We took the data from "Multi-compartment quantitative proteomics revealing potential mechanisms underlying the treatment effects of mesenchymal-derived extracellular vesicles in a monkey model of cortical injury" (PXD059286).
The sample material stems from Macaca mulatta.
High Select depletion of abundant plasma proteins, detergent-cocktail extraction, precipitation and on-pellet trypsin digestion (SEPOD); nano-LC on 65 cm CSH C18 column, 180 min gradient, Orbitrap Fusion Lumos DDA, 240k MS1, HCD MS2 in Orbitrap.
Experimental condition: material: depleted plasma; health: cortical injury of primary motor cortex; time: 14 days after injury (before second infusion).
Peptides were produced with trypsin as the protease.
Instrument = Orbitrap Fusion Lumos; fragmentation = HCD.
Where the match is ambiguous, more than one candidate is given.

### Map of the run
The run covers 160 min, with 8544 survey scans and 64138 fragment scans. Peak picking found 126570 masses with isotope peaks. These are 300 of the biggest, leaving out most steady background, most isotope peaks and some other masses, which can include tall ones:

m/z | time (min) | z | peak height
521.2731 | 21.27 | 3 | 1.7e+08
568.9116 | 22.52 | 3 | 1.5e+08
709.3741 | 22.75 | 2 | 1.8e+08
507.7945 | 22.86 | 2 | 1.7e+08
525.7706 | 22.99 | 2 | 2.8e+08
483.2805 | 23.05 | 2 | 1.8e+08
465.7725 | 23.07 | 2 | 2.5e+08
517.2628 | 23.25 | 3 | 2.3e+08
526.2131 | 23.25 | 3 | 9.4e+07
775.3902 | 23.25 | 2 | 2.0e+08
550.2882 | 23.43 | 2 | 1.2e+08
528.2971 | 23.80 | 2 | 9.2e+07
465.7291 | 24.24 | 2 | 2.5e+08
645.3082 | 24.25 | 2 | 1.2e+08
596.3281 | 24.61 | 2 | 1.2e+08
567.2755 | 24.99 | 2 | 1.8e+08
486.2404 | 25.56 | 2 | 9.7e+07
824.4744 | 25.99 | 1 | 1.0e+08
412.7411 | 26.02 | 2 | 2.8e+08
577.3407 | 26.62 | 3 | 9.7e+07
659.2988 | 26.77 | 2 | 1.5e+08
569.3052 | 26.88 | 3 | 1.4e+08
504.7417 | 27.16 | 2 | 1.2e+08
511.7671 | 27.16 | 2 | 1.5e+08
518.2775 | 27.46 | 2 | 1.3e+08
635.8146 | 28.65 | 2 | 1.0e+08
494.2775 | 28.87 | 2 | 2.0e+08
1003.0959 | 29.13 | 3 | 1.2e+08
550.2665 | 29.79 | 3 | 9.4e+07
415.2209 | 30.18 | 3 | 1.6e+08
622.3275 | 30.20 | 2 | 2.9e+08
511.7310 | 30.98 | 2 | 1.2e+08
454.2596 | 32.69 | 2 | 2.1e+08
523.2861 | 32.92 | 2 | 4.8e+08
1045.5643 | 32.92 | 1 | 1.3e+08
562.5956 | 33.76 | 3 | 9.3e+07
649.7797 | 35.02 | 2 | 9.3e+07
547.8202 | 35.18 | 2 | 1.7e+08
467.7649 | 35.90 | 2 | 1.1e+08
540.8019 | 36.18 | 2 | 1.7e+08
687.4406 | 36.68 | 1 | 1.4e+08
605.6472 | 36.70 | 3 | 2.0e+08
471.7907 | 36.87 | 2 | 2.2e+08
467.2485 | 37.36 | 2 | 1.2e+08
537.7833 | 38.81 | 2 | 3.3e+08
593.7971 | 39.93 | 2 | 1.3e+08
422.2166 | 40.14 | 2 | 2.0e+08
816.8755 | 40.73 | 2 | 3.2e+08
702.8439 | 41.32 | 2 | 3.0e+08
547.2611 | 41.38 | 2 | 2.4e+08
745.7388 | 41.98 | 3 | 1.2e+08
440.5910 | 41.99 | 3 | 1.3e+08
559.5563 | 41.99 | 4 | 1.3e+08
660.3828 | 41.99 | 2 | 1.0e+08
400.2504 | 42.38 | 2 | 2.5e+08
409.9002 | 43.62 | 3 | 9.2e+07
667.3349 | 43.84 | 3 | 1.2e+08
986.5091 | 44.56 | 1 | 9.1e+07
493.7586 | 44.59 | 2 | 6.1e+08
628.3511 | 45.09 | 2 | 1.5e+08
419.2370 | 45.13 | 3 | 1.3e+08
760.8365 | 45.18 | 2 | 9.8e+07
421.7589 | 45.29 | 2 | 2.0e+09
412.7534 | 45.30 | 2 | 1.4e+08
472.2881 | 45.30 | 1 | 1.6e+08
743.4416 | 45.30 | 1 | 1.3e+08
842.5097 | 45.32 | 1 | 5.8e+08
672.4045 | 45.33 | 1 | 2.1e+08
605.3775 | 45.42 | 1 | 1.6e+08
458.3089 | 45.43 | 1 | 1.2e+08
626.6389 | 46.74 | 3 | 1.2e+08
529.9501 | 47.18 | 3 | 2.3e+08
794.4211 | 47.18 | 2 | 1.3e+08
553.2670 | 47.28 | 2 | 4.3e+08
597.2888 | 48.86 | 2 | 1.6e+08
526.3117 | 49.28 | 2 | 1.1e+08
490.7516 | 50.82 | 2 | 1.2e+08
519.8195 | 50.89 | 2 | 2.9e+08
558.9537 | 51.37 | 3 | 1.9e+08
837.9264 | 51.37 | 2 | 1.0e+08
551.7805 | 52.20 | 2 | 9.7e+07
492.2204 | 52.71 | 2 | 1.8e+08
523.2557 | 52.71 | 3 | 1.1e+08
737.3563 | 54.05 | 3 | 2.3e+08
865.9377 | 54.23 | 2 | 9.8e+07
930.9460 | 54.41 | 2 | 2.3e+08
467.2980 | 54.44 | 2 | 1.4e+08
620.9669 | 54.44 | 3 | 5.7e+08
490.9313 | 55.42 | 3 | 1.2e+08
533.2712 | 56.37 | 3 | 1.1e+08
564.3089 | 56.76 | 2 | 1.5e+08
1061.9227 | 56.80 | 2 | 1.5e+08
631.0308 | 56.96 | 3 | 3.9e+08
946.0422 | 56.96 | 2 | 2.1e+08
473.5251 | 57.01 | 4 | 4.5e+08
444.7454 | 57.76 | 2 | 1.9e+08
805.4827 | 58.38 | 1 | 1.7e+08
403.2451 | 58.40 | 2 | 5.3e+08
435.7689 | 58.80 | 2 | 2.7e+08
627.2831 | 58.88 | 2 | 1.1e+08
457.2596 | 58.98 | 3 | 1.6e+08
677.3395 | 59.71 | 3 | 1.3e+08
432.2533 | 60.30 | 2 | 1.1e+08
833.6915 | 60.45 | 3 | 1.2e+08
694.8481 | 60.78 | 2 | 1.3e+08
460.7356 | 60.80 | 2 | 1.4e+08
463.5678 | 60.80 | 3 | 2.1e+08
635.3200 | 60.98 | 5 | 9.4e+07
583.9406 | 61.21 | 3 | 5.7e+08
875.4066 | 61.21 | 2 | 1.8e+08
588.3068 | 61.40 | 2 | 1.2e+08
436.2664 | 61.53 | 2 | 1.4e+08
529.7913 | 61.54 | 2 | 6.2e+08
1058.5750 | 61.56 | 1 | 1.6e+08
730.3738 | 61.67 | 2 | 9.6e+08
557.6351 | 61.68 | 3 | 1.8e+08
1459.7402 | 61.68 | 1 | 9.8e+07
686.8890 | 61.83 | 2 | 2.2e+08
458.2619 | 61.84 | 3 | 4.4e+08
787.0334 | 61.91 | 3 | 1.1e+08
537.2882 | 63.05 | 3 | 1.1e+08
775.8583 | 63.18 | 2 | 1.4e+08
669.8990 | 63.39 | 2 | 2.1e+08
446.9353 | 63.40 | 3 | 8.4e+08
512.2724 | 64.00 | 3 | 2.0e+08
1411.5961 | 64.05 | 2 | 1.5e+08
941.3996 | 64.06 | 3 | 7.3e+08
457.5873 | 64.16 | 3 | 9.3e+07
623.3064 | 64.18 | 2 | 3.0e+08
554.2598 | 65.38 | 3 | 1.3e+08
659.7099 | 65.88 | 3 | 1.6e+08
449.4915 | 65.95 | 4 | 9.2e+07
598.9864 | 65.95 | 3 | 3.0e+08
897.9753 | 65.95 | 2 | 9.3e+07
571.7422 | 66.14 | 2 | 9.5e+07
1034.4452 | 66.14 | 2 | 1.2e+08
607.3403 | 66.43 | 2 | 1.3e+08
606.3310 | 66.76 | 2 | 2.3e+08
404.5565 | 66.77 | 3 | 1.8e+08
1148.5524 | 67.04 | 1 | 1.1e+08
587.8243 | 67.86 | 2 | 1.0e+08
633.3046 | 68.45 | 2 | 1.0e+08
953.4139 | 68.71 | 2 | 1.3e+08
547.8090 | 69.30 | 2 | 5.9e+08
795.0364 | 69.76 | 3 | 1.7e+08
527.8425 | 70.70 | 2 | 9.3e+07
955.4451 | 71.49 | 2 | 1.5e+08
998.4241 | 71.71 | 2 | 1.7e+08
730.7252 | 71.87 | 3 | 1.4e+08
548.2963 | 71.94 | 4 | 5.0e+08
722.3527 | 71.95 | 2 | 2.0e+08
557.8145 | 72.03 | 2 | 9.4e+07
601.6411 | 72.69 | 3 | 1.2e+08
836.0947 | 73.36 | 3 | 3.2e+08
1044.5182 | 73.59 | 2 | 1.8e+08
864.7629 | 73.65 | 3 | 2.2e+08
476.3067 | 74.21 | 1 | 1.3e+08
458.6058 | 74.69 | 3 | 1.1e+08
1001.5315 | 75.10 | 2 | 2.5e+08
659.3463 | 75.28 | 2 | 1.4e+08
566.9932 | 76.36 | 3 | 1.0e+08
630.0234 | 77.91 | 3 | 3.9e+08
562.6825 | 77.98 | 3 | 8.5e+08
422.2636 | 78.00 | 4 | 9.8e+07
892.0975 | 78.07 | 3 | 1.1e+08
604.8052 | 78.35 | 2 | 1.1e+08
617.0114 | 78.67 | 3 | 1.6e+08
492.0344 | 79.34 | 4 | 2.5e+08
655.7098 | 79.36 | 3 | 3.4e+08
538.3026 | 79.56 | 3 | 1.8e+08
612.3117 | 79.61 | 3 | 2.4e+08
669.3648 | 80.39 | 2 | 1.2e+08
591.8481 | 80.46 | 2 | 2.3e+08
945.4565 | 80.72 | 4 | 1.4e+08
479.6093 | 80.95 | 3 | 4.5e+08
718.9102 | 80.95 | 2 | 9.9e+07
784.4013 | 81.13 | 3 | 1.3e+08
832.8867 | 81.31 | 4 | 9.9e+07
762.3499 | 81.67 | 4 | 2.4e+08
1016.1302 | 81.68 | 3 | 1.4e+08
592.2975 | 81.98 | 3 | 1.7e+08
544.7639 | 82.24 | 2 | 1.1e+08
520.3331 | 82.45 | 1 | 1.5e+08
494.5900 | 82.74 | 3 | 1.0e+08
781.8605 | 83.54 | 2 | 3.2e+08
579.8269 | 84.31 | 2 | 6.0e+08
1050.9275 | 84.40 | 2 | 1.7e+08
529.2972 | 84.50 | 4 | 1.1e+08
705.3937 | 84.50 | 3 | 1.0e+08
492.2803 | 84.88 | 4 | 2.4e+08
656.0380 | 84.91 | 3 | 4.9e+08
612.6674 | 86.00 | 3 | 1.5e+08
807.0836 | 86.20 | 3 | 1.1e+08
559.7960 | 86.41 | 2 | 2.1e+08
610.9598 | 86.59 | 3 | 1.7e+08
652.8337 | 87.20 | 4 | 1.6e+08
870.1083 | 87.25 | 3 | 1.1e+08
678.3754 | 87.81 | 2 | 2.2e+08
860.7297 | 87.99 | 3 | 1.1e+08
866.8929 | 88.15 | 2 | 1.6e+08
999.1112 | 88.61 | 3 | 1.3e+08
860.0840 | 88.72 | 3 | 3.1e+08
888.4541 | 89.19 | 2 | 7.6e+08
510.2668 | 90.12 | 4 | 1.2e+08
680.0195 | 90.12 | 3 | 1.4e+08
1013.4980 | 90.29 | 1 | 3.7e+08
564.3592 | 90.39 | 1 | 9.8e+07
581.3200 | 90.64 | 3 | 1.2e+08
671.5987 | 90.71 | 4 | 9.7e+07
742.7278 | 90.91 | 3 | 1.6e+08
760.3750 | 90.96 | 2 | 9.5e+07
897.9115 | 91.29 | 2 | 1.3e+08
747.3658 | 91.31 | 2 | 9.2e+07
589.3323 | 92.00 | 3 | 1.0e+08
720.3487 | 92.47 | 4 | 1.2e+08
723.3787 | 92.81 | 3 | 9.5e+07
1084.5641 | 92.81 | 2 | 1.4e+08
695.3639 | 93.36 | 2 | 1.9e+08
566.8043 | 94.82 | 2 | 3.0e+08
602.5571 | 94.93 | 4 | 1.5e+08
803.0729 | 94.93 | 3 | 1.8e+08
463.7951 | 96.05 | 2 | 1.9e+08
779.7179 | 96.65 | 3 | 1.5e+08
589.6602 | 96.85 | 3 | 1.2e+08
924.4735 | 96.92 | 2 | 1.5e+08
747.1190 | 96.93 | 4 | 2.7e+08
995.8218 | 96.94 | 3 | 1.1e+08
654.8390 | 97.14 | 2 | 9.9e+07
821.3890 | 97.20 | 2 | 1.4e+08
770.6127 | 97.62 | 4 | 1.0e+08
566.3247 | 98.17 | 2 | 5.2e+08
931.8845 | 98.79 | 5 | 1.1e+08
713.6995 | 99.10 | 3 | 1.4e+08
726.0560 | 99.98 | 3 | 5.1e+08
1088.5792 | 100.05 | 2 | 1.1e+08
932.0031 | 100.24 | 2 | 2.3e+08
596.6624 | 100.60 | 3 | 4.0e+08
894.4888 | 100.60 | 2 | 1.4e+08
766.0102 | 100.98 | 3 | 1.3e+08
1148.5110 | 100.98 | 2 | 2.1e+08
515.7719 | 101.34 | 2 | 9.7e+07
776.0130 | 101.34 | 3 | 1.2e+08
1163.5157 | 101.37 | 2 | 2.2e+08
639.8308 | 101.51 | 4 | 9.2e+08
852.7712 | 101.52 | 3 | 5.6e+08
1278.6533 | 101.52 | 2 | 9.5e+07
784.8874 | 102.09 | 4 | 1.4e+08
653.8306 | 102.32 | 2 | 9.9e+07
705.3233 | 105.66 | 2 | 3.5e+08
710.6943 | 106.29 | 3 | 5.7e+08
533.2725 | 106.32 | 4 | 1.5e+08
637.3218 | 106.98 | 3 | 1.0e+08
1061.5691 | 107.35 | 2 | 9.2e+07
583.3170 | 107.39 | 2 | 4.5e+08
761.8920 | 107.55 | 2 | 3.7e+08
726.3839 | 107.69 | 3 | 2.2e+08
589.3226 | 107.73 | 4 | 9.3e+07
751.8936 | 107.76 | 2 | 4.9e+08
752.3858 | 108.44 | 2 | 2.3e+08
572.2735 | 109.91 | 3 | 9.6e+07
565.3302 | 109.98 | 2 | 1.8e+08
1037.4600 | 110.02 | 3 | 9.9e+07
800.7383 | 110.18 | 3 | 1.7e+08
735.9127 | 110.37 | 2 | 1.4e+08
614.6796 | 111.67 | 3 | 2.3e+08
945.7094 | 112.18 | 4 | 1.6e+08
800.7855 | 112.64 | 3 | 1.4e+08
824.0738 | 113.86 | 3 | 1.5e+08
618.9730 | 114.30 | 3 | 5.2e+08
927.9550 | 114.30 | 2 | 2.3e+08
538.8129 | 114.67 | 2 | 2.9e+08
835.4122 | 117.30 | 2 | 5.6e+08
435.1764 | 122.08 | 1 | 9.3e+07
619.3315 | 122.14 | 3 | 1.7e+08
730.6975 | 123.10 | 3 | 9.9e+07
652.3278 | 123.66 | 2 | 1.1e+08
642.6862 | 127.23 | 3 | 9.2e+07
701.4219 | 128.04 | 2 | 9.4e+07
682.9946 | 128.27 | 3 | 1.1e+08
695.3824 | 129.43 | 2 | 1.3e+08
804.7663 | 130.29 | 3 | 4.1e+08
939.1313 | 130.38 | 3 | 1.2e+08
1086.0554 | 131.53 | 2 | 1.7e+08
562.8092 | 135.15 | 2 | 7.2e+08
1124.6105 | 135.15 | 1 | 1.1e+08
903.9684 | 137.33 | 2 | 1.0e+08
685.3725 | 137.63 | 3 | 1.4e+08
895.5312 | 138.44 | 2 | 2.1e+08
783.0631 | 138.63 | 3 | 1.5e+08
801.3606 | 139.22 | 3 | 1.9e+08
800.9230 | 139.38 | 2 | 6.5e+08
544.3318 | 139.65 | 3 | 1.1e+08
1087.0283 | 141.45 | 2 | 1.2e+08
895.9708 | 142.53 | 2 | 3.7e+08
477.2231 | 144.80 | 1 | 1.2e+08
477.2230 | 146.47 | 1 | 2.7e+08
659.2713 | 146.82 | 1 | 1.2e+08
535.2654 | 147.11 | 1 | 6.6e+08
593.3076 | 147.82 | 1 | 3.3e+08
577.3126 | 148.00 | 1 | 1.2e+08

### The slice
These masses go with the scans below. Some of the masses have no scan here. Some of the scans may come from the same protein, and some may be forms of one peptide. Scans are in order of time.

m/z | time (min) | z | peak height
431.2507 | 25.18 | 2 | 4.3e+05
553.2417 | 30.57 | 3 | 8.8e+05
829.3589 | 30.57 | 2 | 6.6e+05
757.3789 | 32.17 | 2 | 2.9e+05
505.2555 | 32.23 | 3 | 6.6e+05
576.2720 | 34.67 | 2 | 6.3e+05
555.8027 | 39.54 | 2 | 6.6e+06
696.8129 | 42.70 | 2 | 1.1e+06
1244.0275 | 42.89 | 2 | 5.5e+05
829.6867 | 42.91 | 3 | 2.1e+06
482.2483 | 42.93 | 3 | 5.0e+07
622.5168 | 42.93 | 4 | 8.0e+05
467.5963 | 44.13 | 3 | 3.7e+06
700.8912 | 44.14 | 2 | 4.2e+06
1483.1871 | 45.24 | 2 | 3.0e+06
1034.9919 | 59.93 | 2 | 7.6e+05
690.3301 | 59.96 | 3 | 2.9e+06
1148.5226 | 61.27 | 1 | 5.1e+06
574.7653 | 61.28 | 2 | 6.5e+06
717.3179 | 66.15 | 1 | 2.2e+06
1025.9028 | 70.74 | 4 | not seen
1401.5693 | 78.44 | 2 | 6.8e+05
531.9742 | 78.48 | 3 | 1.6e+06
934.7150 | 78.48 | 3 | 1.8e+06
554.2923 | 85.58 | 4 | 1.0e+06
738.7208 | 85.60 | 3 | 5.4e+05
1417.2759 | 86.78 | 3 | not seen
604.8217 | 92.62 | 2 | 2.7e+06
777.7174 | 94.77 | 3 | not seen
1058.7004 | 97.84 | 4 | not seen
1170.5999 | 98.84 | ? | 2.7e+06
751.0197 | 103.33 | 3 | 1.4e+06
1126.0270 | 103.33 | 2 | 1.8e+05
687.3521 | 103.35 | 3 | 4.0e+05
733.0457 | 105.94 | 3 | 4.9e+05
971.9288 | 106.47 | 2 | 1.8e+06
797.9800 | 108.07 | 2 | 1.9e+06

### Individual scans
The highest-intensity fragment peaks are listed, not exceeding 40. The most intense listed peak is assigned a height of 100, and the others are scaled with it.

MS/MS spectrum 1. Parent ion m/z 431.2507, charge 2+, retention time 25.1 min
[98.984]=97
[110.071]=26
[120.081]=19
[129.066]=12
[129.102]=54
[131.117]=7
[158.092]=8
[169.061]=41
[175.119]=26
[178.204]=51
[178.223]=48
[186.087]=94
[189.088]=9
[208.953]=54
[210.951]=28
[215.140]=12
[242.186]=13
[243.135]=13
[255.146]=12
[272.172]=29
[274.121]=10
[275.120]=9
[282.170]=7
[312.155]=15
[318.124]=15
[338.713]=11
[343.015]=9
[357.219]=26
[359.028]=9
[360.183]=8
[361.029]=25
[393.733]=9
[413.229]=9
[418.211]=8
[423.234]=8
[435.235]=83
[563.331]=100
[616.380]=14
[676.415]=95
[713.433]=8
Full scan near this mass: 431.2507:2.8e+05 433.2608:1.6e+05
ID: GQLKYPR
Confidence in the match: confident, 99%
Interpreted peaks: y4+ = 563.33; y5+ = 676.42; b2+ = 186.09; y3+ = 435.24; b2-NH3+ = 169.06; y2+ = 272.17; y1+ = 175.12; internal LK = 242.19; y2-NH3+ = 255.15; y5++ = 338.71; y3-NH3+ = 418.21; a2+ = 158.09; y4++ = 282.17

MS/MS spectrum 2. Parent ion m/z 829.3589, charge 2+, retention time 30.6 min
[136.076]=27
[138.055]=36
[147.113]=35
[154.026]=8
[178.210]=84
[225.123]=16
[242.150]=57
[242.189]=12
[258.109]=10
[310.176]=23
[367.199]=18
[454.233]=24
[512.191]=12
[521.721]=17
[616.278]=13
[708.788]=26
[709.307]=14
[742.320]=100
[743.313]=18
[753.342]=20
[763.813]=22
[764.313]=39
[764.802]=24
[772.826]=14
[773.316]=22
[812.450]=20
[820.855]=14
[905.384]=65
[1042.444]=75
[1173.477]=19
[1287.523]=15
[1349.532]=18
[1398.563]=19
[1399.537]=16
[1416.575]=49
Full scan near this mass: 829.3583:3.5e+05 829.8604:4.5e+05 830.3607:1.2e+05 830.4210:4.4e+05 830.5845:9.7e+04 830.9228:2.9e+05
ID: IQENMHYGC[+57.0215]ASGYK
Confidence in the match: confident, 99%
Interpreted peaks: y7+ = 742.32; y9+ = 1042.44; y8+ = 905.38; b2+ = 242.15; y12+ = 1416.58; y13-NH3++ = 764.31; y1+ = 147.11; Imm-Y = 136.08; y12++ = 708.79; y4+ = 454.23; y2+ = 310.18; y13-H2O++ = 763.81; b6+ = 753.34; y12-H2O+ = 1398.56; y10+ = 1173.48; y3+ = 367.20; y9++ = 521.72; b2-NH3+ = 225.12; y12-NH3+ = 1399.54; y11+ = 1287.52; y13++ = 772.83; precursor-NH3++ = 820.86; b5+ = 616.28; internal ENMH = 512.19; internal QE = 258.11

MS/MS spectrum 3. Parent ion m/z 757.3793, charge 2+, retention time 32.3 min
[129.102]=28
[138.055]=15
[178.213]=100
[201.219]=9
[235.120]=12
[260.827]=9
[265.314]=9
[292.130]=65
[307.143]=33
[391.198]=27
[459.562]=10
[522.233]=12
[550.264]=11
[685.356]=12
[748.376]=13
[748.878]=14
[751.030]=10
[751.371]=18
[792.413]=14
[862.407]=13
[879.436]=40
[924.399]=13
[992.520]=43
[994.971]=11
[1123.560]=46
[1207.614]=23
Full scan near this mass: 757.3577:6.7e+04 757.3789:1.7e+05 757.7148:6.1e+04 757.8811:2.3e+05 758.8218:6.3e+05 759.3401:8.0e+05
ID: SGFVMLSNKKDC[+57.0215]K
Confidence in the match: confident, 99%
Interpreted peaks: b3+ = 292.13; y9+ = 1123.56; y8+ = 992.52; y7+ = 879.44; y2+ = 307.14; y1-H2O+ = 129.10; b4+ = 391.20; b11+ = 1207.61; precursor-H2O++ isotope = 748.88; precursor-H2O++ = 748.38; y7-NH3+ = 862.41; y11++ = 685.36; b5+ = 522.23; y4+ = 550.26

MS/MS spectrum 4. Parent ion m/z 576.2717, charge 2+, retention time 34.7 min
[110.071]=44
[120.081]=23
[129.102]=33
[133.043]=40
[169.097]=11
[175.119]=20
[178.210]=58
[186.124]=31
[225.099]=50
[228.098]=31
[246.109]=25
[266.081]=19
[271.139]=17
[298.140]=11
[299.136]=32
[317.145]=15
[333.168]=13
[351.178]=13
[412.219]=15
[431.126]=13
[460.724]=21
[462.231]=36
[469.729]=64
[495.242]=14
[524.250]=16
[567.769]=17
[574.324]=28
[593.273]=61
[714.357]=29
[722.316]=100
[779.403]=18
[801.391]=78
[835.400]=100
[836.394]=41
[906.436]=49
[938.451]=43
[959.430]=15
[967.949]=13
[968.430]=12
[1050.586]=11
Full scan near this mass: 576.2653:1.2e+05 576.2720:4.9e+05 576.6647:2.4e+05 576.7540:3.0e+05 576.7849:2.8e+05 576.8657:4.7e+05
ID: SGTALEMGTER
Confidence in the match: confident, 99%
Interpreted peaks: y7+ = 835.40; y6+ = 722.32; y5+ = 593.27; y8+ = 906.44; y4+ = 462.23; b4-H2O+ = 299.14; b3-H2O+ = 228.10; b3+ = 246.11; y1+ = 175.12; b4+ = 317.15; b5-H2O+ = 412.22; y9-H2O++ = 495.24

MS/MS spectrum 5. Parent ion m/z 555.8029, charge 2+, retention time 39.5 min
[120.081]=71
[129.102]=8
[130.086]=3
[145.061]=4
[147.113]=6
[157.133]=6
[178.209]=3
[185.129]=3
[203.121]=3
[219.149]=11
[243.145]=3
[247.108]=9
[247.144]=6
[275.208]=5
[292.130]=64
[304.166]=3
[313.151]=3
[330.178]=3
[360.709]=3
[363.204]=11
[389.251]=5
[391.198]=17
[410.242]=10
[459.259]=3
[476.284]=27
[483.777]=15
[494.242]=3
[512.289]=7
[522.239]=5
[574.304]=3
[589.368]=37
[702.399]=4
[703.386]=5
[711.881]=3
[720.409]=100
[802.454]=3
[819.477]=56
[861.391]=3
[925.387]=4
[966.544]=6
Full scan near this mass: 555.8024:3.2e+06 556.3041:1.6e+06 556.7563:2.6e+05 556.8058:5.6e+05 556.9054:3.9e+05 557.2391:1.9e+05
Relative to scan 3, this peptide measures about 403.15 Da lighter. The peaks in common include that scan's b3+, b4+ and b5+. Shifted by that mass, divided by the ion's charge: scan 3's y4+ to 147.11 (y1+ here), y7+ to 476.28 (y4+ here), y8+ to 589.37 (y5+ here), y9+ to 720.41 (y6+ here), y11++ to 483.78 (y8++ here).
ID: SGFVMLSNKK
Confidence in the match: confident, 99%
Interpreted peaks: y6+ = 720.41; Imm-F = 120.08; b3+ = 292.13; y7+ = 819.48; y5+ = 589.37; y4+ = 476.28; b4+ = 391.20; y8++ = 483.78; internal FV-CO = 219.15; a4+ = 363.20; y7++ = 410.24; y1-H2O+ = 129.10; y9++ = 512.29; y8+ = 966.54; internal FV = 247.14; y1+ = 147.11; b5+ = 522.24; y3+ = 389.25; y2+ = 275.21; y6-NH3+ = 703.39; b2+ = 145.06; y6-H2O+ = 702.40; internal NK = 243.15; y4-NH3+ = 459.26; y6++ = 360.71; internal SNK = 330.18; y7-NH3+ = 802.45; y1-NH3+ = 130.09; internal GFV = 304.17; a5+ = 494.24

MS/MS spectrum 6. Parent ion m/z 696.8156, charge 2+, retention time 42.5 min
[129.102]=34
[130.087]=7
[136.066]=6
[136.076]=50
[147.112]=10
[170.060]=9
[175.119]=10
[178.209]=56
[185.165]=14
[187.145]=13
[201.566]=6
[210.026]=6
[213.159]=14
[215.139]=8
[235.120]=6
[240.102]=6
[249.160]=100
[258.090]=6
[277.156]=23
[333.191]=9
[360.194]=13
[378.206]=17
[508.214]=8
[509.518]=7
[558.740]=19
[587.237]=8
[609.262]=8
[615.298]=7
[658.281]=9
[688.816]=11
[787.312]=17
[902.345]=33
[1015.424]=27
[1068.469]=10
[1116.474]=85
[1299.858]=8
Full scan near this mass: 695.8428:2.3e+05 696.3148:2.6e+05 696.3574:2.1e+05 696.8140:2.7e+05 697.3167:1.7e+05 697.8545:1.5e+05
ID: unknown

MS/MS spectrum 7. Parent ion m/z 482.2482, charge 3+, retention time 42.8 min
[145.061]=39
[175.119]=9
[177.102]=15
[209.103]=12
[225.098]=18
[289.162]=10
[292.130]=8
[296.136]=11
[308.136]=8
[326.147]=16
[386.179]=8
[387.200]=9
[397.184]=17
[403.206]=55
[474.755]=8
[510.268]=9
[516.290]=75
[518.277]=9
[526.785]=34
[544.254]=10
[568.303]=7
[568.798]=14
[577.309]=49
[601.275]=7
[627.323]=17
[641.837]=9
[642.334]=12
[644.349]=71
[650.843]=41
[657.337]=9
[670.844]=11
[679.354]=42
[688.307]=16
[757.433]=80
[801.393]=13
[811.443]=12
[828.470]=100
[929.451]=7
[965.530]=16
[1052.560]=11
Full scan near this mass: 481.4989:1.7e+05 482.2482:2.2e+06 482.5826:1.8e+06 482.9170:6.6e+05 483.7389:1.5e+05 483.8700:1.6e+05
ID: SGFTSHALQLNNR
Confidence in the match: leaning, 75%
Interpreted peaks: y7+ = 828.47; y6+ = 757.43; y4+ = 516.29; y5+ = 644.35; y3+ = 403.21; y10++ = 577.31; y12++ = 679.35; y11++ = 650.84; b2+ = 145.06; y9++ = 526.79; internal SH = 225.10; y5-NH3+ = 627.32; internal TSHA = 397.18; internal TSH = 326.15; b7+ = 688.31; y8+ = 965.53; y10-NH3++ = 568.80; b8+ = 801.39; y7-NH3+ = 811.44; y11-NH3++ = 642.33; internal HA = 209.10; internal SHA = 296.14; y12-NH3++ = 670.84; y9+ = 1052.56; y2+ = 289.16; y1+ = 175.12; y11-H2O++ = 641.84; b3+ = 292.13; y3-NH3+ = 386.18; y8-NH3++ = 474.76; internal TSH-H2O = 308.14; b9+ = 929.45; y10-H2O++ = 568.30

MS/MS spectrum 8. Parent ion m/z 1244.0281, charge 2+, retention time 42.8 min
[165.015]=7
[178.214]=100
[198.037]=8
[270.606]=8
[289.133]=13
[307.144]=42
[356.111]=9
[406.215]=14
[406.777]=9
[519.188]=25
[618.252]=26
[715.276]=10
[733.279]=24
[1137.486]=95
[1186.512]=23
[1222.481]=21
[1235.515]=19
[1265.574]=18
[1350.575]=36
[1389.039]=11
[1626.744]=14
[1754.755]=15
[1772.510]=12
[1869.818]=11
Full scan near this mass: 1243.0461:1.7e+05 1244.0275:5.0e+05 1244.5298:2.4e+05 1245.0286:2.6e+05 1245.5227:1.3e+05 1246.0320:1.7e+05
ID: DC[+57.0215]KDVDEC[+57.0215]SLKPNMC[+57.0215]GTAVC[+57.0215]K
Confidence in the match: fairly confident, 90%
Interpreted peaks: y10+ = 1137.49; y2+ = 307.14; b11+ = 1350.58; b5+ = 618.25; b4+ = 519.19; b6+ = 733.28; y20++ = 1186.51; b10+ = 1222.48; precursor-NH3++ = 1235.52; y11+ = 1265.57; y15+ = 1754.76; y3+ = 406.22; y2-H2O+ = 289.13; y16+ = 1869.82; b6-H2O+ = 715.28

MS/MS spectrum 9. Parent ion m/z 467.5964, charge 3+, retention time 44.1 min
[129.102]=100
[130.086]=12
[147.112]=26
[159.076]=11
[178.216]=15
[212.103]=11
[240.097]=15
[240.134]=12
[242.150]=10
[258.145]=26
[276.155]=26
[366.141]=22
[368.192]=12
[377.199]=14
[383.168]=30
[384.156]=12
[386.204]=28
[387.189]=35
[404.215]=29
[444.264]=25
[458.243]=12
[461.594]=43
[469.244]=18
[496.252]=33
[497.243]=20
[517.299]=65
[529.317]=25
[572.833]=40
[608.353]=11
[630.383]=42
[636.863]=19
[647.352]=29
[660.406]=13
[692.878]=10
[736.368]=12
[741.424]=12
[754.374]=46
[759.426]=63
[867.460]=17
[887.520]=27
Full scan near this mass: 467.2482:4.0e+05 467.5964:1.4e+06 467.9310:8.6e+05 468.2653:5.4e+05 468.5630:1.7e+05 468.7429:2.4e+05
ID: QGASGIKEIIQEK
Confidence in the match: confident, 99%
Interpreted peaks: y1-H2O+ = 129.10; y4+ = 517.30; y6+ = 759.43; b8-NH3+ = 754.37; precursor-H2O+++ = 461.59; y5+ = 630.38; y10++ = 572.83; y3-NH3+ = 387.19; b6-H2O+ = 496.25; b5-H2O+ = 383.17; y3+ = 404.22; b8++ = 386.20; y7+ = 887.52; y2+ = 276.16; y1+ = 147.11; y2-H2O+ = 258.15; y7++ = 444.26; y9++ = 529.32; y12++ = 636.86; b9-NH3+ = 867.46; b3-NH3+ = 240.10; b8-H2O++ = 377.20; y1-NH3+ = 130.09; b5-NH3+ = 384.16; internal AS = 159.08; y11++ = 608.35; internal IQ = 242.15

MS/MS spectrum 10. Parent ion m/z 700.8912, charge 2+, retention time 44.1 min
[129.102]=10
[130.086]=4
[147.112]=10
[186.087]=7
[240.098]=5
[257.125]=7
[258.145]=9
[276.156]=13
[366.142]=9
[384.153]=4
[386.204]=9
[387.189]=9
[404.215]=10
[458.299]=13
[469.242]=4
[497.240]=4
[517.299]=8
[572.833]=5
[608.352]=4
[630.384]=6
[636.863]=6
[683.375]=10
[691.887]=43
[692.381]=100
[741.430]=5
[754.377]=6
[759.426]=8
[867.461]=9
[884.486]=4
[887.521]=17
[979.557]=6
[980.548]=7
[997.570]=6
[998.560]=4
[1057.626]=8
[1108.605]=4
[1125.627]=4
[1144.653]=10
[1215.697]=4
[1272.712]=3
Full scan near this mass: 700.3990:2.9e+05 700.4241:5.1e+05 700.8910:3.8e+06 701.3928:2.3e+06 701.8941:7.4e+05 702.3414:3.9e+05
Same neutral mass as scan 9, in a different charge state and at about the same time. The peaks in common include that scan's y3+, y4+, y5+, y6+, y7+, y10++, y11++ and y12++.
ID: QGASGIKEIIQEK
Confidence in the match: confident, 99%
Interpreted peaks: precursor-NH3++ = 692.38; precursor-H2O++ = 691.89; y7+ = 887.52; y2+ = 276.16; y1+ = 147.11; y10+ = 1144.65; y3+ = 404.22; y1-H2O+ = 129.10; b9-NH3+ = 867.46; b8++ = 386.20; y2-H2O+ = 258.15; y3-NH3+ = 387.19; y6+ = 759.43; y9+ = 1057.63; y4+ = 517.30; b10-NH3+ = 980.55; b3+ = 257.13; b2+ = 186.09; y12++ = 636.86; b8-NH3+ = 754.38; b10-H2O+ = 979.56; b10+ = 997.57; y5+ = 630.38; y10++ = 572.83; b3-NH3+ = 240.10; y1-NH3+ = 130.09; b9+ = 884.49; y11+ = 1215.70; b11-NH3+ = 1108.61; b6-NH3+ = 497.24; b5-NH3+ = 384.15; y11++ = 608.35; b11+ = 1125.63; y12+ = 1272.71

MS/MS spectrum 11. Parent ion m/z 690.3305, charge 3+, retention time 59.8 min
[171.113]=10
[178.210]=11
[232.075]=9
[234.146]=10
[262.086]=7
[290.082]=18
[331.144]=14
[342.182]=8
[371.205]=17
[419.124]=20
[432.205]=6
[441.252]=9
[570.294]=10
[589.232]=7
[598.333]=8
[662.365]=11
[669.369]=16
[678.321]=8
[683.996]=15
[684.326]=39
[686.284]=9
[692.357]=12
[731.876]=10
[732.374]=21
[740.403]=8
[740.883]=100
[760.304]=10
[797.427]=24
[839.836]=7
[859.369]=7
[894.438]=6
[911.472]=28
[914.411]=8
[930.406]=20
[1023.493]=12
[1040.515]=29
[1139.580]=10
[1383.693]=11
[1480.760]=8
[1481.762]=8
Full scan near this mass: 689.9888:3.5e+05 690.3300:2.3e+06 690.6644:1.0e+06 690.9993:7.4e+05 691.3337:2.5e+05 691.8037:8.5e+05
ID: VAC[+57.0215]EEPPFVENGAANLHSK
Confidence in the match: confident, 99%
Interpreted peaks: y14++ = 740.88; precursor-H2O+++ = 684.33; y10+ = 1040.52; y9+ = 911.47; y8+ = 797.43; y14-NH3++ = 732.37; b8+ = 930.41; internal C[+57.0215]EE = 419.12; internal C[+57.0215]E = 290.08; y3+ = 371.21; y6+ = 669.37; b3+ = 331.14; y10-NH3+ = 1023.49; y13++ = 692.36; y11+ = 1139.58; y11++ = 570.29; y14-H2O++ = 731.88; y2+ = 234.15; b2+ = 171.11; b6+ = 686.28; internal PPFV = 441.25; internal AC[+57.0215] = 232.08; y7+ = 740.40; y5+ = 598.33; internal PPF = 342.18; y14+ isotope = 1481.76; y14+ = 1480.76; internal C[+57.0215]E-CO = 262.09; b5+ = 589.23; y9-NH3+ = 894.44

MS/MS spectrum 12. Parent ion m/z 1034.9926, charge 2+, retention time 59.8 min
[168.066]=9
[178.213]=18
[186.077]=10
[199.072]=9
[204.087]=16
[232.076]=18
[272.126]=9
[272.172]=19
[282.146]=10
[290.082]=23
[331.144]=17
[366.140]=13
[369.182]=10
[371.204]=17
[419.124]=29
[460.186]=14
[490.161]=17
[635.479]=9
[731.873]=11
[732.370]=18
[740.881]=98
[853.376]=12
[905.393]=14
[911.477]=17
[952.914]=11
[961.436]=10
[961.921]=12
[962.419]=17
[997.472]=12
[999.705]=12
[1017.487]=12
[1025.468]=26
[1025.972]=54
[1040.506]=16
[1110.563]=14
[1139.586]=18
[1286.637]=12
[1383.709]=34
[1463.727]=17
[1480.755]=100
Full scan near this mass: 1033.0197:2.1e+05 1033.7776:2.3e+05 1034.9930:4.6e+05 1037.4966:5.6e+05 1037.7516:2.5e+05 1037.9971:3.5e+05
The same neutral mass as scan 11, at another charge and at about the same time. The peaks in common include scan 11's b3+, y3+, y9+, y10+, y11+, y14+ and y14++.
ID: VAC[+57.0215]EEPPFVENGAANLHSK
Confidence in the match: confident, 99%
Interpreted peaks: y14+ = 1480.76; y14++ = 740.88; precursor-H2O++ = 1025.97; y13+ = 1383.71; internal C[+57.0215]EE = 419.12; internal C[+57.0215]E = 290.08; internal AC[+57.0215] = 232.08; y11+ = 1139.59; y14-NH3++ = 732.37; y14-NH3+ = 1463.73; b3+ = 331.14; b18++ isotope = 962.42; internal AC[+57.0215]EE = 490.16; y3+ = 371.20; y9+ = 911.48; y10+ = 1040.51; b4+ = 460.19; b18++ = 961.92; y12+ = 1286.64; y14-H2O++ = 731.87

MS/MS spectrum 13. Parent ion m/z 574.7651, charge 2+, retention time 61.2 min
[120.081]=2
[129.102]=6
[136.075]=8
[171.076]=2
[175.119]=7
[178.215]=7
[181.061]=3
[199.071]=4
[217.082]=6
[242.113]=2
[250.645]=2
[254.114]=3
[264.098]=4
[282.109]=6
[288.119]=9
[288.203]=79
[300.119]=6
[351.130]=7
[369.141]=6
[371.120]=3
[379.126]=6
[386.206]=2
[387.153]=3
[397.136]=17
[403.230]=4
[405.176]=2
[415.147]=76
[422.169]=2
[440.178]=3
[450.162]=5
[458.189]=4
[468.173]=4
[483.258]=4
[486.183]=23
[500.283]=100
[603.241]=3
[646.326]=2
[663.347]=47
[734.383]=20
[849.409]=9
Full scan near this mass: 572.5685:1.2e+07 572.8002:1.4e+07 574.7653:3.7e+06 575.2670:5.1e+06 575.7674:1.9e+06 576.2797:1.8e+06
ID: [-17.0265]-QSTDAYPDLR
Confidence in the match: confident, 99%
Interpreted peaks: y4+ = 500.28; y2+ = 288.20; b4+ = 415.15; y5+ = 663.35; b5+ = 486.18; y6+ = 734.38; b4-H2O+ = 397.14; internal TDA = 288.12; y7+ = 849.41; Imm-Y = 136.08; y1+ = 175.12; internal TD = 217.08; b3+ = 300.12; b3-H2O+ = 282.11; y4-NH3+ = 483.26; b5-H2O+ = 468.17; y3+ = 403.23; a5+ = 458.19; b2+ = 199.07; b2-H2O+ = 181.06; a4+ = 387.15; a2+ = 171.08; y5-NH3+ = 646.33; y3-NH3+ = 386.21

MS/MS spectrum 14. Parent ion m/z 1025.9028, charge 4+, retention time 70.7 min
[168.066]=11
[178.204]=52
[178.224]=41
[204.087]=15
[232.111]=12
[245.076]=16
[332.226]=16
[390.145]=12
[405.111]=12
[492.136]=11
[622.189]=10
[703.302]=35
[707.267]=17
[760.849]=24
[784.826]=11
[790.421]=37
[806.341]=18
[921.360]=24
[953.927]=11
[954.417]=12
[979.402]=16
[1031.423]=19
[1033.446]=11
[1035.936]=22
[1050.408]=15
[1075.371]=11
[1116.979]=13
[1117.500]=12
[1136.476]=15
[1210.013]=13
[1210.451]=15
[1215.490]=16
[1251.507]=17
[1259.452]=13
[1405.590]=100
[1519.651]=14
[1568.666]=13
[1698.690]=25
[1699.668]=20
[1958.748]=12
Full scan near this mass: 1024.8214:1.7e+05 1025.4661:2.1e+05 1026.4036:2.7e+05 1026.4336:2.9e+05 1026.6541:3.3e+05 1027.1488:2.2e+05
ID: SKSC[+57.0215]EDVDEC[+57.0215]SENM[+15.9949]C[+57.0215]AQLC[+57.0215]VNYPGGYTC[+57.0215]YC[+57.0215]DGKK
Confidence in the match: fairly confident, 90%
Interpreted peaks: y12+ = 1405.59; y12++ = 703.30; b8+ = 921.36; y8+ = 1031.42; b7+ = 806.34; b6+ = 707.27; y10+ = 1251.51; y3+ = 332.23; b9+ = 1050.41; b10+ = 1210.45; y13+ = 1568.67; internal C[+57.0215]ED = 405.11; y13++ = 784.83; internal SC[+57.0215]ED = 492.14

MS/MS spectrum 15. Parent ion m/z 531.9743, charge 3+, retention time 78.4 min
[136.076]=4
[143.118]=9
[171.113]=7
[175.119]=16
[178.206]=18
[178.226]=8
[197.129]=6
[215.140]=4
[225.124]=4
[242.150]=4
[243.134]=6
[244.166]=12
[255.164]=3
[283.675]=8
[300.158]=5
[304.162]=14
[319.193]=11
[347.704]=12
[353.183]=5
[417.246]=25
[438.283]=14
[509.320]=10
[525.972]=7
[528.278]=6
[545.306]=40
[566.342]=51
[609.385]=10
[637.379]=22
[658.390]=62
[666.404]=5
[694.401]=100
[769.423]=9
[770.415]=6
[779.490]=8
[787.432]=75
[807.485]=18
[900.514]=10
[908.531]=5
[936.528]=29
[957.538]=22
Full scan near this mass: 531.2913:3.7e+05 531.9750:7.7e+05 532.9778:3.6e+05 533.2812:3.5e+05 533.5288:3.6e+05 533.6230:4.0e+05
ID: RAPLAGAGLELQLER
Confidence in the match: confident, 99%
Interpreted peaks: b8+ = 694.40; y6+ = 787.43; y5+ = 658.39; b6+ = 566.34; y4+ = 545.31; b10+ = 936.53; y3+ = 417.25; y8+ = 957.54; b7+ = 637.38; b9+ = 807.49; y1+ = 175.12; b4+ = 438.28; y2+ = 304.16; b8++ = 347.70; b7++ = 319.19; b5+ = 509.32; a7+ = 609.39; y7+ = 900.51; y6-H2O+ = 769.42; internal GL-CO = 143.12; b6++ = 283.68; a9+ = 779.49; precursor-H2O+++ = 525.97; internal GL = 171.11; y4-NH3+ = 528.28; internal LE = 243.13; a10+ = 908.53; a8+ = 666.40; internal GLE = 300.16; internal LE-CO = 215.14; internal LQ = 242.15; internal LE-H2O = 225.12; b5++ = 255.16

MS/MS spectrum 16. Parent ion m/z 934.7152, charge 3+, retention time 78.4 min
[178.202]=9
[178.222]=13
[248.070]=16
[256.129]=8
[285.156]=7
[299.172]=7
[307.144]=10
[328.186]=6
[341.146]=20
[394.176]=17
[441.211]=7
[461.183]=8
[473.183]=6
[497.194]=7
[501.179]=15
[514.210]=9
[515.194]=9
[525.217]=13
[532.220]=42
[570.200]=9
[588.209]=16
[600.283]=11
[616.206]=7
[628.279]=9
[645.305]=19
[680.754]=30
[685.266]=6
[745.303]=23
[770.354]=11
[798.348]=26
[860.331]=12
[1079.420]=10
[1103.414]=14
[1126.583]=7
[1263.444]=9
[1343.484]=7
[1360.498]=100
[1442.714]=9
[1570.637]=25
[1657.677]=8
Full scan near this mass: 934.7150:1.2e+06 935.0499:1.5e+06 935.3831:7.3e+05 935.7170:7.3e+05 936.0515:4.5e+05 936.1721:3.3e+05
ID: SC[+57.0215]VNAIPDQC[+57.0215]SPLPC[+57.0215]NEDGYMSC[+57.0215]K
Confidence in the match: confident, 99%
Interpreted peaks: y11+ = 1360.50; b5+ = 532.22; y11++ = 680.75; y13+ = 1570.64; y6+ = 745.30; internal PDQ = 341.15; b6+ = 645.31; y3+ = 394.18; internal PDQC[+57.0215]S = 588.21; b2+ = 248.07; internal PDQC[+57.0215] = 501.18; y9+ = 1103.41; y4+ = 525.22; y7+ = 860.33; y2+ = 307.14; y18++ = 1079.42; b5-H2O+ = 514.21; b6-NH3+ = 628.28; b5-NH3+ = 515.19; y10+ = 1263.44; y14+ = 1657.68; b4+ = 461.18; internal PC[+57.0215]NED = 616.21; y11-NH3+ = 1343.48; internal NAI = 299.17; internal VNA = 285.16; internal PDQC[+57.0215]SP = 685.27; internal QC[+57.0215]SP = 473.18

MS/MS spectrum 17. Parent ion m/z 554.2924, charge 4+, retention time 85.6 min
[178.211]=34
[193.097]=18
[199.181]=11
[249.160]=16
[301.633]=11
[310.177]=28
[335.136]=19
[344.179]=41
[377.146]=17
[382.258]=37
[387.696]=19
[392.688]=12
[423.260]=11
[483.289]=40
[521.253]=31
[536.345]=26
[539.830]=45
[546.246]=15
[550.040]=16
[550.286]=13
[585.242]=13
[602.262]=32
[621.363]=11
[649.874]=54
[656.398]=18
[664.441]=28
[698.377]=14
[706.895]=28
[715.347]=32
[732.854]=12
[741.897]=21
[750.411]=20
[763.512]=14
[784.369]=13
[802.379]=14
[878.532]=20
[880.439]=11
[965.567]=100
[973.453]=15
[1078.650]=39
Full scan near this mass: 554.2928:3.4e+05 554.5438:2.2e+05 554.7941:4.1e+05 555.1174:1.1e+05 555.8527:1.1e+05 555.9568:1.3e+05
ID: C[+57.0215]TKPDLSNGYISDVKLLYK
Confidence in the match: confident, 99%
Interpreted peaks: y8+ = 965.57; y11++ = 649.87; y9++ = 539.83; y8++ = 483.29; y9+ = 1078.65; y6++ = 382.26; b5+ = 602.26; b6+ = 715.35; y2+ = 310.18; y12++ = 706.90; y5+ = 664.44; y4+ = 536.35; y13-NH3++ = 741.90; y13++ = 750.41; y7+ = 878.53; internal NGY = 335.14; precursor-NH3++++ = 550.04; b7+ = 802.38; y6+ = 763.51; y12-NH3++ = 698.38; precursor-NH3++++ isotope = 550.29; b7-H2O+ = 784.37; b7-H2O++ = 392.69; b5++ = 301.63; y10++ = 621.36; y3+ = 423.26

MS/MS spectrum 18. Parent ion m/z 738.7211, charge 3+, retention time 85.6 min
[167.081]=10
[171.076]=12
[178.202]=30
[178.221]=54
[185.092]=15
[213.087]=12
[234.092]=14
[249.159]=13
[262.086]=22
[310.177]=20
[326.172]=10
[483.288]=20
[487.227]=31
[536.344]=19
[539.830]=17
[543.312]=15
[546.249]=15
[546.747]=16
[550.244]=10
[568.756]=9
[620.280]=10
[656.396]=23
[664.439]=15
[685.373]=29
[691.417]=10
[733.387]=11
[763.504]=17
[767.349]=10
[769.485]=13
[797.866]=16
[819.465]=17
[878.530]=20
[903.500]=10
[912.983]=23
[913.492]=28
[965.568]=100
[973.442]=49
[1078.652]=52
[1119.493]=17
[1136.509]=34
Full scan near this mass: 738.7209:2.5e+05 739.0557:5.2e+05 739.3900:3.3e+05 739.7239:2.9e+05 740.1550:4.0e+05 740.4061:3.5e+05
Same neutral mass as scan 17, in a different charge state and at about the same time. Recurring here: that scan's y4+, y5+, y6+, y7+, y8+, y8++, y9+ and y9++.
ID: C[+57.0215]TKPDLSNGYISDVKLLYK
Confidence in the match: confident, 99%
Interpreted peaks: y8+ = 965.57; y9+ = 1078.65; b9+ = 973.44; b10+ = 1136.51; y18+++ = 685.37; y16++ isotope = 913.49; y16++ = 912.98; b2+ = 262.09; y2+ = 310.18; y8++ = 483.29; y7+ = 878.53; y4+ = 536.34; y9++ = 539.83; y6+ = 763.50; y5+ = 664.44; internal PD-CO = 185.09; a2+ = 234.09; internal PD = 213.09; internal PDL = 326.17; b14-NH3++ = 767.35; b10++ = 568.76

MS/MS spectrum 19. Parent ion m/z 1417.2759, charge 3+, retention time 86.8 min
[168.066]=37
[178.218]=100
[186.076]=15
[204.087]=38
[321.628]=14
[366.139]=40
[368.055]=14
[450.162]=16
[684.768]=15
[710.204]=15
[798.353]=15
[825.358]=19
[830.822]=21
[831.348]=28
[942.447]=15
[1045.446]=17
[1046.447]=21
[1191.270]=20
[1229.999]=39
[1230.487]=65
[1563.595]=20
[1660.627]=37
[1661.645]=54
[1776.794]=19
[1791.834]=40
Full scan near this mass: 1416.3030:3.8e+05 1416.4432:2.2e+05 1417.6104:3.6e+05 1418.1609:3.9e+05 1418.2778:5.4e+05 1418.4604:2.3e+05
ID: QSTDAYPDLRSC[+57.0215]VNAIPDQC[+57.0215]SPLPC[+57.0215]NEDGYMSC[+57.0215]KDGK at M+1
Confidence in the match: tentative, 60%
Interpreted peaks: b16+ = 1791.83; y14+ = 1660.63; y14++ = 830.82; y9+ isotope = 1046.45; y13+ = 1563.60; y7+ = 825.36; y9+ = 1045.45

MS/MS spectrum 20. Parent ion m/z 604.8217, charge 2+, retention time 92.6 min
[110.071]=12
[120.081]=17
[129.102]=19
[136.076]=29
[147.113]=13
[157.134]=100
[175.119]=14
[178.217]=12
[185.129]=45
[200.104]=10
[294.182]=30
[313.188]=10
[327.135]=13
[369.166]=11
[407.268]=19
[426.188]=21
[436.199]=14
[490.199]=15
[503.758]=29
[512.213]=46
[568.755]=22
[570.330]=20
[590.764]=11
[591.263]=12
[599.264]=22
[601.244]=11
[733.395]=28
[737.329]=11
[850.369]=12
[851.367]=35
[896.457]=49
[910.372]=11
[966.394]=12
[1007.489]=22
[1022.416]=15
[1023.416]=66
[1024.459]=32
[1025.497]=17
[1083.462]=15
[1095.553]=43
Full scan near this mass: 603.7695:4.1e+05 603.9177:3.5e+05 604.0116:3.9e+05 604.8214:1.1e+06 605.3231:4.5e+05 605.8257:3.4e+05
ID: IAQYYYIFK
Confidence in the match: confident, 99%
Interpreted peaks: a2+ = 157.13; y6+ = 896.46; b2+ = 185.13; y8+ = 1095.55; y2+ = 294.18; Imm-Y = 136.08; y5+ = 733.40; y7-NH3+ = 1007.49; y4+ = 570.33; y1-H2O+ = 129.10; y3+ = 407.27; Imm-F = 120.08; internal YYY = 490.20; y1+ = 147.11; internal YY = 327.14; internal AQ = 200.10; b3+ = 313.19

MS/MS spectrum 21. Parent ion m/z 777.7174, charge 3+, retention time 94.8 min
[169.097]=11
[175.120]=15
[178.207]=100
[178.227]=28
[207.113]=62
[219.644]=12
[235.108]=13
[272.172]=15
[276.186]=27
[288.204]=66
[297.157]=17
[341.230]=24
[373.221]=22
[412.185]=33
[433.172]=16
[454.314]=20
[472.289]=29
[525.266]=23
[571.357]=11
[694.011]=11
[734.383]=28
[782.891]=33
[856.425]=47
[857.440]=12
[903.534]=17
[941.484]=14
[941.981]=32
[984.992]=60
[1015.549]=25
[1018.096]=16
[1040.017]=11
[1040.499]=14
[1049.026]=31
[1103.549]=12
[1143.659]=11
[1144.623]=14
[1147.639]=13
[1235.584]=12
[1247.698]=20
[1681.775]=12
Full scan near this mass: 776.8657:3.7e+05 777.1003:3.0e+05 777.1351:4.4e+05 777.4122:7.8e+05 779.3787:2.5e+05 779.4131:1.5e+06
Compared with scan 13, the neutral mass is about 1182.61 Da heavier. The peaks in common include that scan's y1+, y2+ and y6+.
ID: SFQSGLFTAARQSTDAYPDLR
Confidence in the match: fairly confident, 90%
Interpreted peaks: y2+ = 288.20; a2+ = 207.11; y18++ = 984.99; y15++ = 856.43; y14++ = 782.89; y19++ = 1049.03; y6+ = 734.38; b4-NH3+ = 433.17; y1+ = 175.12; y19-NH3++ = 1040.50; y17++ = 941.48; b2+ = 235.11; y19-H2O++ = 1040.02

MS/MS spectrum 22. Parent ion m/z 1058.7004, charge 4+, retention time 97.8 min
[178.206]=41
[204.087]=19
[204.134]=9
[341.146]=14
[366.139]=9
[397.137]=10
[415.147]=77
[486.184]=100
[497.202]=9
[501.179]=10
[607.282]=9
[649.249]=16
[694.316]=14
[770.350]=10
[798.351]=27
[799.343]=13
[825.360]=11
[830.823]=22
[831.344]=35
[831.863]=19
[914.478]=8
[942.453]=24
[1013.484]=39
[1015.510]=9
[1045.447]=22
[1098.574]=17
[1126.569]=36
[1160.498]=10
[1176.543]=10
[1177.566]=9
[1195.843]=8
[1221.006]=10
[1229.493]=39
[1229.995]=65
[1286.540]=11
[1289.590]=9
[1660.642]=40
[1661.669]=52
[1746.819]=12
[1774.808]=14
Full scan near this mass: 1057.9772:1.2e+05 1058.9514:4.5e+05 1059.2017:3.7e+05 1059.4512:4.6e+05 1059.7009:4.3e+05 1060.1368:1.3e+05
ID: [-17.0265]-QSTDAYPDLRSC[+57.0215]VNAIPDQC[+57.0215]SPLPC[+57.0215]NEDGYMSC[+57.0215]KDGK
Confidence in the match: fairly confident, 90%
Interpreted peaks: b5+ = 486.18; b4+ = 415.15; y21++ isotope = 1230.00; y14+ = 1660.64; y21++ = 1229.49; y14++ = 830.82; y9+ = 1045.45; b6+ = 649.25; y6+ = 694.32; internal PDQ = 341.15; b16+ = 1774.81; a16+ = 1746.82; y7+ = 825.36; b4-H2O+ = 397.14; internal PDQC[+57.0215] = 501.18; y2+ = 204.13; y5+ = 607.28

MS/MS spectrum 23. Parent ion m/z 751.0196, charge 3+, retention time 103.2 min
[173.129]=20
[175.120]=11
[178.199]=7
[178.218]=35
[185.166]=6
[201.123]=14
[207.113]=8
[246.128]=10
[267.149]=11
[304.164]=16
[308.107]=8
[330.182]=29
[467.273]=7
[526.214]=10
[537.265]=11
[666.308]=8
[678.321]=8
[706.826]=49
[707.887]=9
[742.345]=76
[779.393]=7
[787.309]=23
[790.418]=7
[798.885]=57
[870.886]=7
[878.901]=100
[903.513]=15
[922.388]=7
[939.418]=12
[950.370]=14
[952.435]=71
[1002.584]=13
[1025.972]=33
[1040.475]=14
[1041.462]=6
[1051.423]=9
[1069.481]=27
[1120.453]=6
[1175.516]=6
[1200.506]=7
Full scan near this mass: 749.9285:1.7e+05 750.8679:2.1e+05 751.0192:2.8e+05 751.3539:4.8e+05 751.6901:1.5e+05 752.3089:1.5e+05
ID: LSFFC[+57.0215]LAGYTTESGRQEER
Confidence in the match: confident, 99%
Interpreted peaks: y15++ = 878.90; y13++ = 742.35; y16++ = 952.44; y14++ = 798.89; y12++ = 706.83; y17++ = 1025.97; b3-H2O+ = 330.18; y18++ = 1069.48; a2+ = 173.13; y2+ = 304.16; b2+ = 201.12; y1+ = 175.12; y11++ = 678.32; internal FC[+57.0215] = 308.11

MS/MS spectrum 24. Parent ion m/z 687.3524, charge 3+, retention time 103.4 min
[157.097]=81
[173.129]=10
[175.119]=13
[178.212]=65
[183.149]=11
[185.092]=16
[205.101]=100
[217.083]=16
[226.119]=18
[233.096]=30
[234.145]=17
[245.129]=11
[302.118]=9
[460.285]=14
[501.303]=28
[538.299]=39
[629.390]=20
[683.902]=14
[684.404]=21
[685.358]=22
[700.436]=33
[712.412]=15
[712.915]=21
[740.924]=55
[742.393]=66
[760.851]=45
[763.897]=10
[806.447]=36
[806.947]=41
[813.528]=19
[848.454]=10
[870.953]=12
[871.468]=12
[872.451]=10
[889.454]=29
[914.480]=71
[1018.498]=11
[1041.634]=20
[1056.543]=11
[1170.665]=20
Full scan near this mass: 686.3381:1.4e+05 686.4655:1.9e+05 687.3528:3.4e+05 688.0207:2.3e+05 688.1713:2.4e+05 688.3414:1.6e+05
ID: TMSEMGGPVEDLIAKGPISK
Confidence in the match: confident, 99%
Interpreted peaks: a2+ = 205.10; y18++ = 914.48; y15++ = 740.92; y16++ isotope = 806.95; y16++ = 806.45; y7+ = 700.44; b2+ = 233.10; y5+ = 501.30; y13++ isotope = 684.40; y14++ isotope = 712.92; y10+ = 1041.63; y11+ = 1170.67; y8+ = 813.53; y2+ = 234.15; internal SE = 217.08; y14++ = 712.41; y13++ = 683.90; b3-H2O+ = 302.12

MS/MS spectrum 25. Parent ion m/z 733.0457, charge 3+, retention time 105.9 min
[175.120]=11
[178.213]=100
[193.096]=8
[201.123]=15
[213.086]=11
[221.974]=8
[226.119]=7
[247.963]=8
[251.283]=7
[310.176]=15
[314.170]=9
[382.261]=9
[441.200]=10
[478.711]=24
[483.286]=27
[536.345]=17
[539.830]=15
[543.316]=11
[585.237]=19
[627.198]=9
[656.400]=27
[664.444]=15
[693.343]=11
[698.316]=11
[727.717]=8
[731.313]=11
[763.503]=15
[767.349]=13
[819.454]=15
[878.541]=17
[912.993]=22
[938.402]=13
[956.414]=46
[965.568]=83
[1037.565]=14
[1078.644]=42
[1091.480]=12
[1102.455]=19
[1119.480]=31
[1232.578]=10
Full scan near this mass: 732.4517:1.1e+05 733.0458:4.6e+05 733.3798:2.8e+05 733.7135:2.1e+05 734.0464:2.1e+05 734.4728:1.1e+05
Relative to scan 17, this peptide measures about 17.03 Da lighter. The peaks in common include that scan's y5+, y6+, y6++, y7+, y8+, y8++, y9+ and y9++. Moved by the same mass: scan 17's b5+ to 585.24, b6+ to 698.32.
ID: C[+39.9949]TKPDLSNGYISDVKLLYK
Confidence in the match: leaning, 70%
Interpreted peaks: y8+ = 965.57; b9+ = 956.41; y9+ = 1078.64; b10+ = 1119.48; y8++ = 483.29; b9++ = 478.71; y16++ = 912.99; b10-NH3+ = 1102.46; b5+ = 585.24; y4+ = 536.35; y7+ = 878.54; y5+ = 664.44; y9++ = 539.83; internal LS = 201.12; y2+ = 310.18; y6+ = 763.50; b14++ = 767.35; b9-H2O+ = 938.40; a10+ = 1091.48; b6+ = 698.32; internal PD = 213.09; b8-H2O++ = 441.20; b11+ = 1232.58; y6++ = 382.26

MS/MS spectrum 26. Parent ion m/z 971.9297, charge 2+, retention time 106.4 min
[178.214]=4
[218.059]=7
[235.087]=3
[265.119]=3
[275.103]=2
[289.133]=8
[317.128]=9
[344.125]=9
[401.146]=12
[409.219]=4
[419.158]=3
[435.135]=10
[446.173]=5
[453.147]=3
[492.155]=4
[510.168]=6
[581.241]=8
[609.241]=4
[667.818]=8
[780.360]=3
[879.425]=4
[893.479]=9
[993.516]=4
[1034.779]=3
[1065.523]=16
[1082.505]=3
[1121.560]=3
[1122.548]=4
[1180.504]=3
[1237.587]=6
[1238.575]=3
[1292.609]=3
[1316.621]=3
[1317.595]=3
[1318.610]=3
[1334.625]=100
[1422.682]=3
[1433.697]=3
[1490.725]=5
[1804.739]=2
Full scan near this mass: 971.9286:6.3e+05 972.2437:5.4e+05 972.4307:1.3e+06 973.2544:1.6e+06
ID: unknown

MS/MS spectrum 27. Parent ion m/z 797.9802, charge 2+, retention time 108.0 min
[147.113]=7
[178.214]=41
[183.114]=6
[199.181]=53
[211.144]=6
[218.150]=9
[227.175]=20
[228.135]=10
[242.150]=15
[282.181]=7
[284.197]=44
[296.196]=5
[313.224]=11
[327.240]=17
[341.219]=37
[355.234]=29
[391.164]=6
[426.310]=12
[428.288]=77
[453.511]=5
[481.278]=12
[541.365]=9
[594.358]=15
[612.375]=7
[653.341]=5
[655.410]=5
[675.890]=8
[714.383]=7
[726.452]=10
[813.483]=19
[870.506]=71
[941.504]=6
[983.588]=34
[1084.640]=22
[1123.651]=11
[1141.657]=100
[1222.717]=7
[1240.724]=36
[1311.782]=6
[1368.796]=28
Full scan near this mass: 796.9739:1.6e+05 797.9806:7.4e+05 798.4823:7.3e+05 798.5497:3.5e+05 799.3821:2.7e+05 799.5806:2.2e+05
ID: IIGAVGTLGSANLPLAK
Confidence in the match: confident, 99%
Interpreted peaks: y12+ = 1141.66; y4+ = 428.29; y9+ = 870.51; a2+ = 199.18; b3+ = 284.20; internal IGAV = 341.22; y13+ = 1240.72; y10+ = 983.59; b4+ = 355.23; y15+ = 1368.80; y11+ = 1084.64; b2+ = 227.18; y8+ = 813.48; a4+ = 327.24; internal IGA = 242.15; b7-H2O+ = 594.36; y3-H2O+ = 313.22; y12-H2O+ = 1123.65; y7+ = 726.45; internal NL = 228.14; y5+ = 541.37; y2+ = 218.15; y15-H2O++ = 675.89; b7+ = 612.38; y1+ = 147.11; y13-H2O+ = 1222.72; internal PLA = 282.18; internal LP = 211.14; y6+ = 655.41

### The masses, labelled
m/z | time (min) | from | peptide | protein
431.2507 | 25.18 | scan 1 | GQLKYPR | F13B
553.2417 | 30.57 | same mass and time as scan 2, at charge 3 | IQENMHYGC[+57.0215]ASGYK | F13B
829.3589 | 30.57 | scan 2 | IQENMHYGC[+57.0215]ASGYK | F13B
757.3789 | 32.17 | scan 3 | SGFVMLSNKKDC[+57.0215]K | PROS1
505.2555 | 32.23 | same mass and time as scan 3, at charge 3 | SGFVMLSNKKDC[+57.0215]K | PROS1
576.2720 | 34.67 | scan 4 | SGTALEMGTER | HEG1
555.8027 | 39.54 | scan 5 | SGFVMLSNKK | PROS1
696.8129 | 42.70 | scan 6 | unassigned | -
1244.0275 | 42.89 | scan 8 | DC[+57.0215]KDVDEC[+57.0215]SLKPNMC[+57.0215]GTAVC[+57.0215]K | PROS1
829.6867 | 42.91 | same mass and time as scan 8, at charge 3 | DC[+57.0215]KDVDEC[+57.0215]SLKPNMC[+57.0215]GTAVC[+57.0215]K | PROS1
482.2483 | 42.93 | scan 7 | SGFTSHALQLNNR (uncertain) | -
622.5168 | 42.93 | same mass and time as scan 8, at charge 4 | DC[+57.0215]KDVDEC[+57.0215]SLKPNMC[+57.0215]GTAVC[+57.0215]K | PROS1
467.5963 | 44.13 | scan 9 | QGASGIKEIIQEK | PROS1
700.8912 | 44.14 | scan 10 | QGASGIKEIIQEK | PROS1
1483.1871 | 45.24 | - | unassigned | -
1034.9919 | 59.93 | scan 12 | VAC[+57.0215]EEPPFVENGAANLHSK | F13B
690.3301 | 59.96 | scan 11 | VAC[+57.0215]EEPPFVENGAANLHSK | F13B
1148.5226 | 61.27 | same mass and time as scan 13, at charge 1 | [-17.0265]-QSTDAYPDLR | PROS1
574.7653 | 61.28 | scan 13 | [-17.0265]-QSTDAYPDLR | PROS1
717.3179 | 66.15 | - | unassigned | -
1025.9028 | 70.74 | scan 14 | SKSC[+57.0215]EDVDEC[+57.0215]SENM[+15.9949]C[+57.0215]AQLC[+57.0215]VNYPGGYTC[+57.0215]YC[+57.0215]DGKK | PROS1
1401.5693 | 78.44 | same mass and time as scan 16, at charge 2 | SC[+57.0215]VNAIPDQC[+57.0215]SPLPC[+57.0215]NEDGYMSC[+57.0215]K | PROS1
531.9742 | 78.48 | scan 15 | RAPLAGAGLELQLER | HEG1
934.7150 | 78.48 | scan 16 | SC[+57.0215]VNAIPDQC[+57.0215]SPLPC[+57.0215]NEDGYMSC[+57.0215]K | PROS1
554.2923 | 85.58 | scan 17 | C[+57.0215]TKPDLSNGYISDVKLLYK | F13B
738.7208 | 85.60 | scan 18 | C[+57.0215]TKPDLSNGYISDVKLLYK | F13B
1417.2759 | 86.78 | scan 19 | QSTDAYPDLRSC[+57.0215]VNAIPDQC[+57.0215]SPLPC[+57.0215]NEDGYMSC[+57.0215]KDGK at M+1 (uncertain) | PROS1, if the peptide is right
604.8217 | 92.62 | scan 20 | IAQYYYIFK | F13B
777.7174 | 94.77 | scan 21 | SFQSGLFTAARQSTDAYPDLR | PROS1
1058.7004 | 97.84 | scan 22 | [-17.0265]-QSTDAYPDLRSC[+57.0215]VNAIPDQC[+57.0215]SPLPC[+57.0215]NEDGYMSC[+57.0215]KDGK | PROS1
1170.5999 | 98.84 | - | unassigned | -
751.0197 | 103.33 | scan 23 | LSFFC[+57.0215]LAGYTTESGRQEER | F13B
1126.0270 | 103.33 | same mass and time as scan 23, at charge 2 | LSFFC[+57.0215]LAGYTTESGRQEER | F13B
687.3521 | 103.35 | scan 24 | TMSEMGGPVEDLIAKGPISK | Cathepsin D (G7NBL1)
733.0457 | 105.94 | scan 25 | C[+39.9949]TKPDLSNGYISDVKLLYK (uncertain) | F13B, if the peptide is right
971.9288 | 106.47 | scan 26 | unassigned | -
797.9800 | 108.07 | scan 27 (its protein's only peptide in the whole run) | IIGAVGTLGSANLPLAK | ACE (rests on one peptide)

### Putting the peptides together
- Scans 1, 2, 11, 12, 17, 18, 20 and 23: 6 peptides of Coagulation factor XIII B chain (F13B, F6XAB8). These scans cover residues 35-43, 55-73, 91-123, 334-352 and 639-645 of its 661 residues. Scan 25 may belong here too.
- Scans 3, 5, 8, 9, 10, 13, 14, 16, 21 and 22: 9 peptides of Vitamin K-dependent protein S (PROS1, Q28520). These scans cover residues 64-111, 161-191, 211-244 and 431-443 of its 649 residues. Scan 19 may belong here too.
- Scans 4 and 15: 2 peptides of Protein HEG homolog 1 (HEG1, F6RHB7). These scans cover residues 40-54 and 226-236 of its 1486 residues.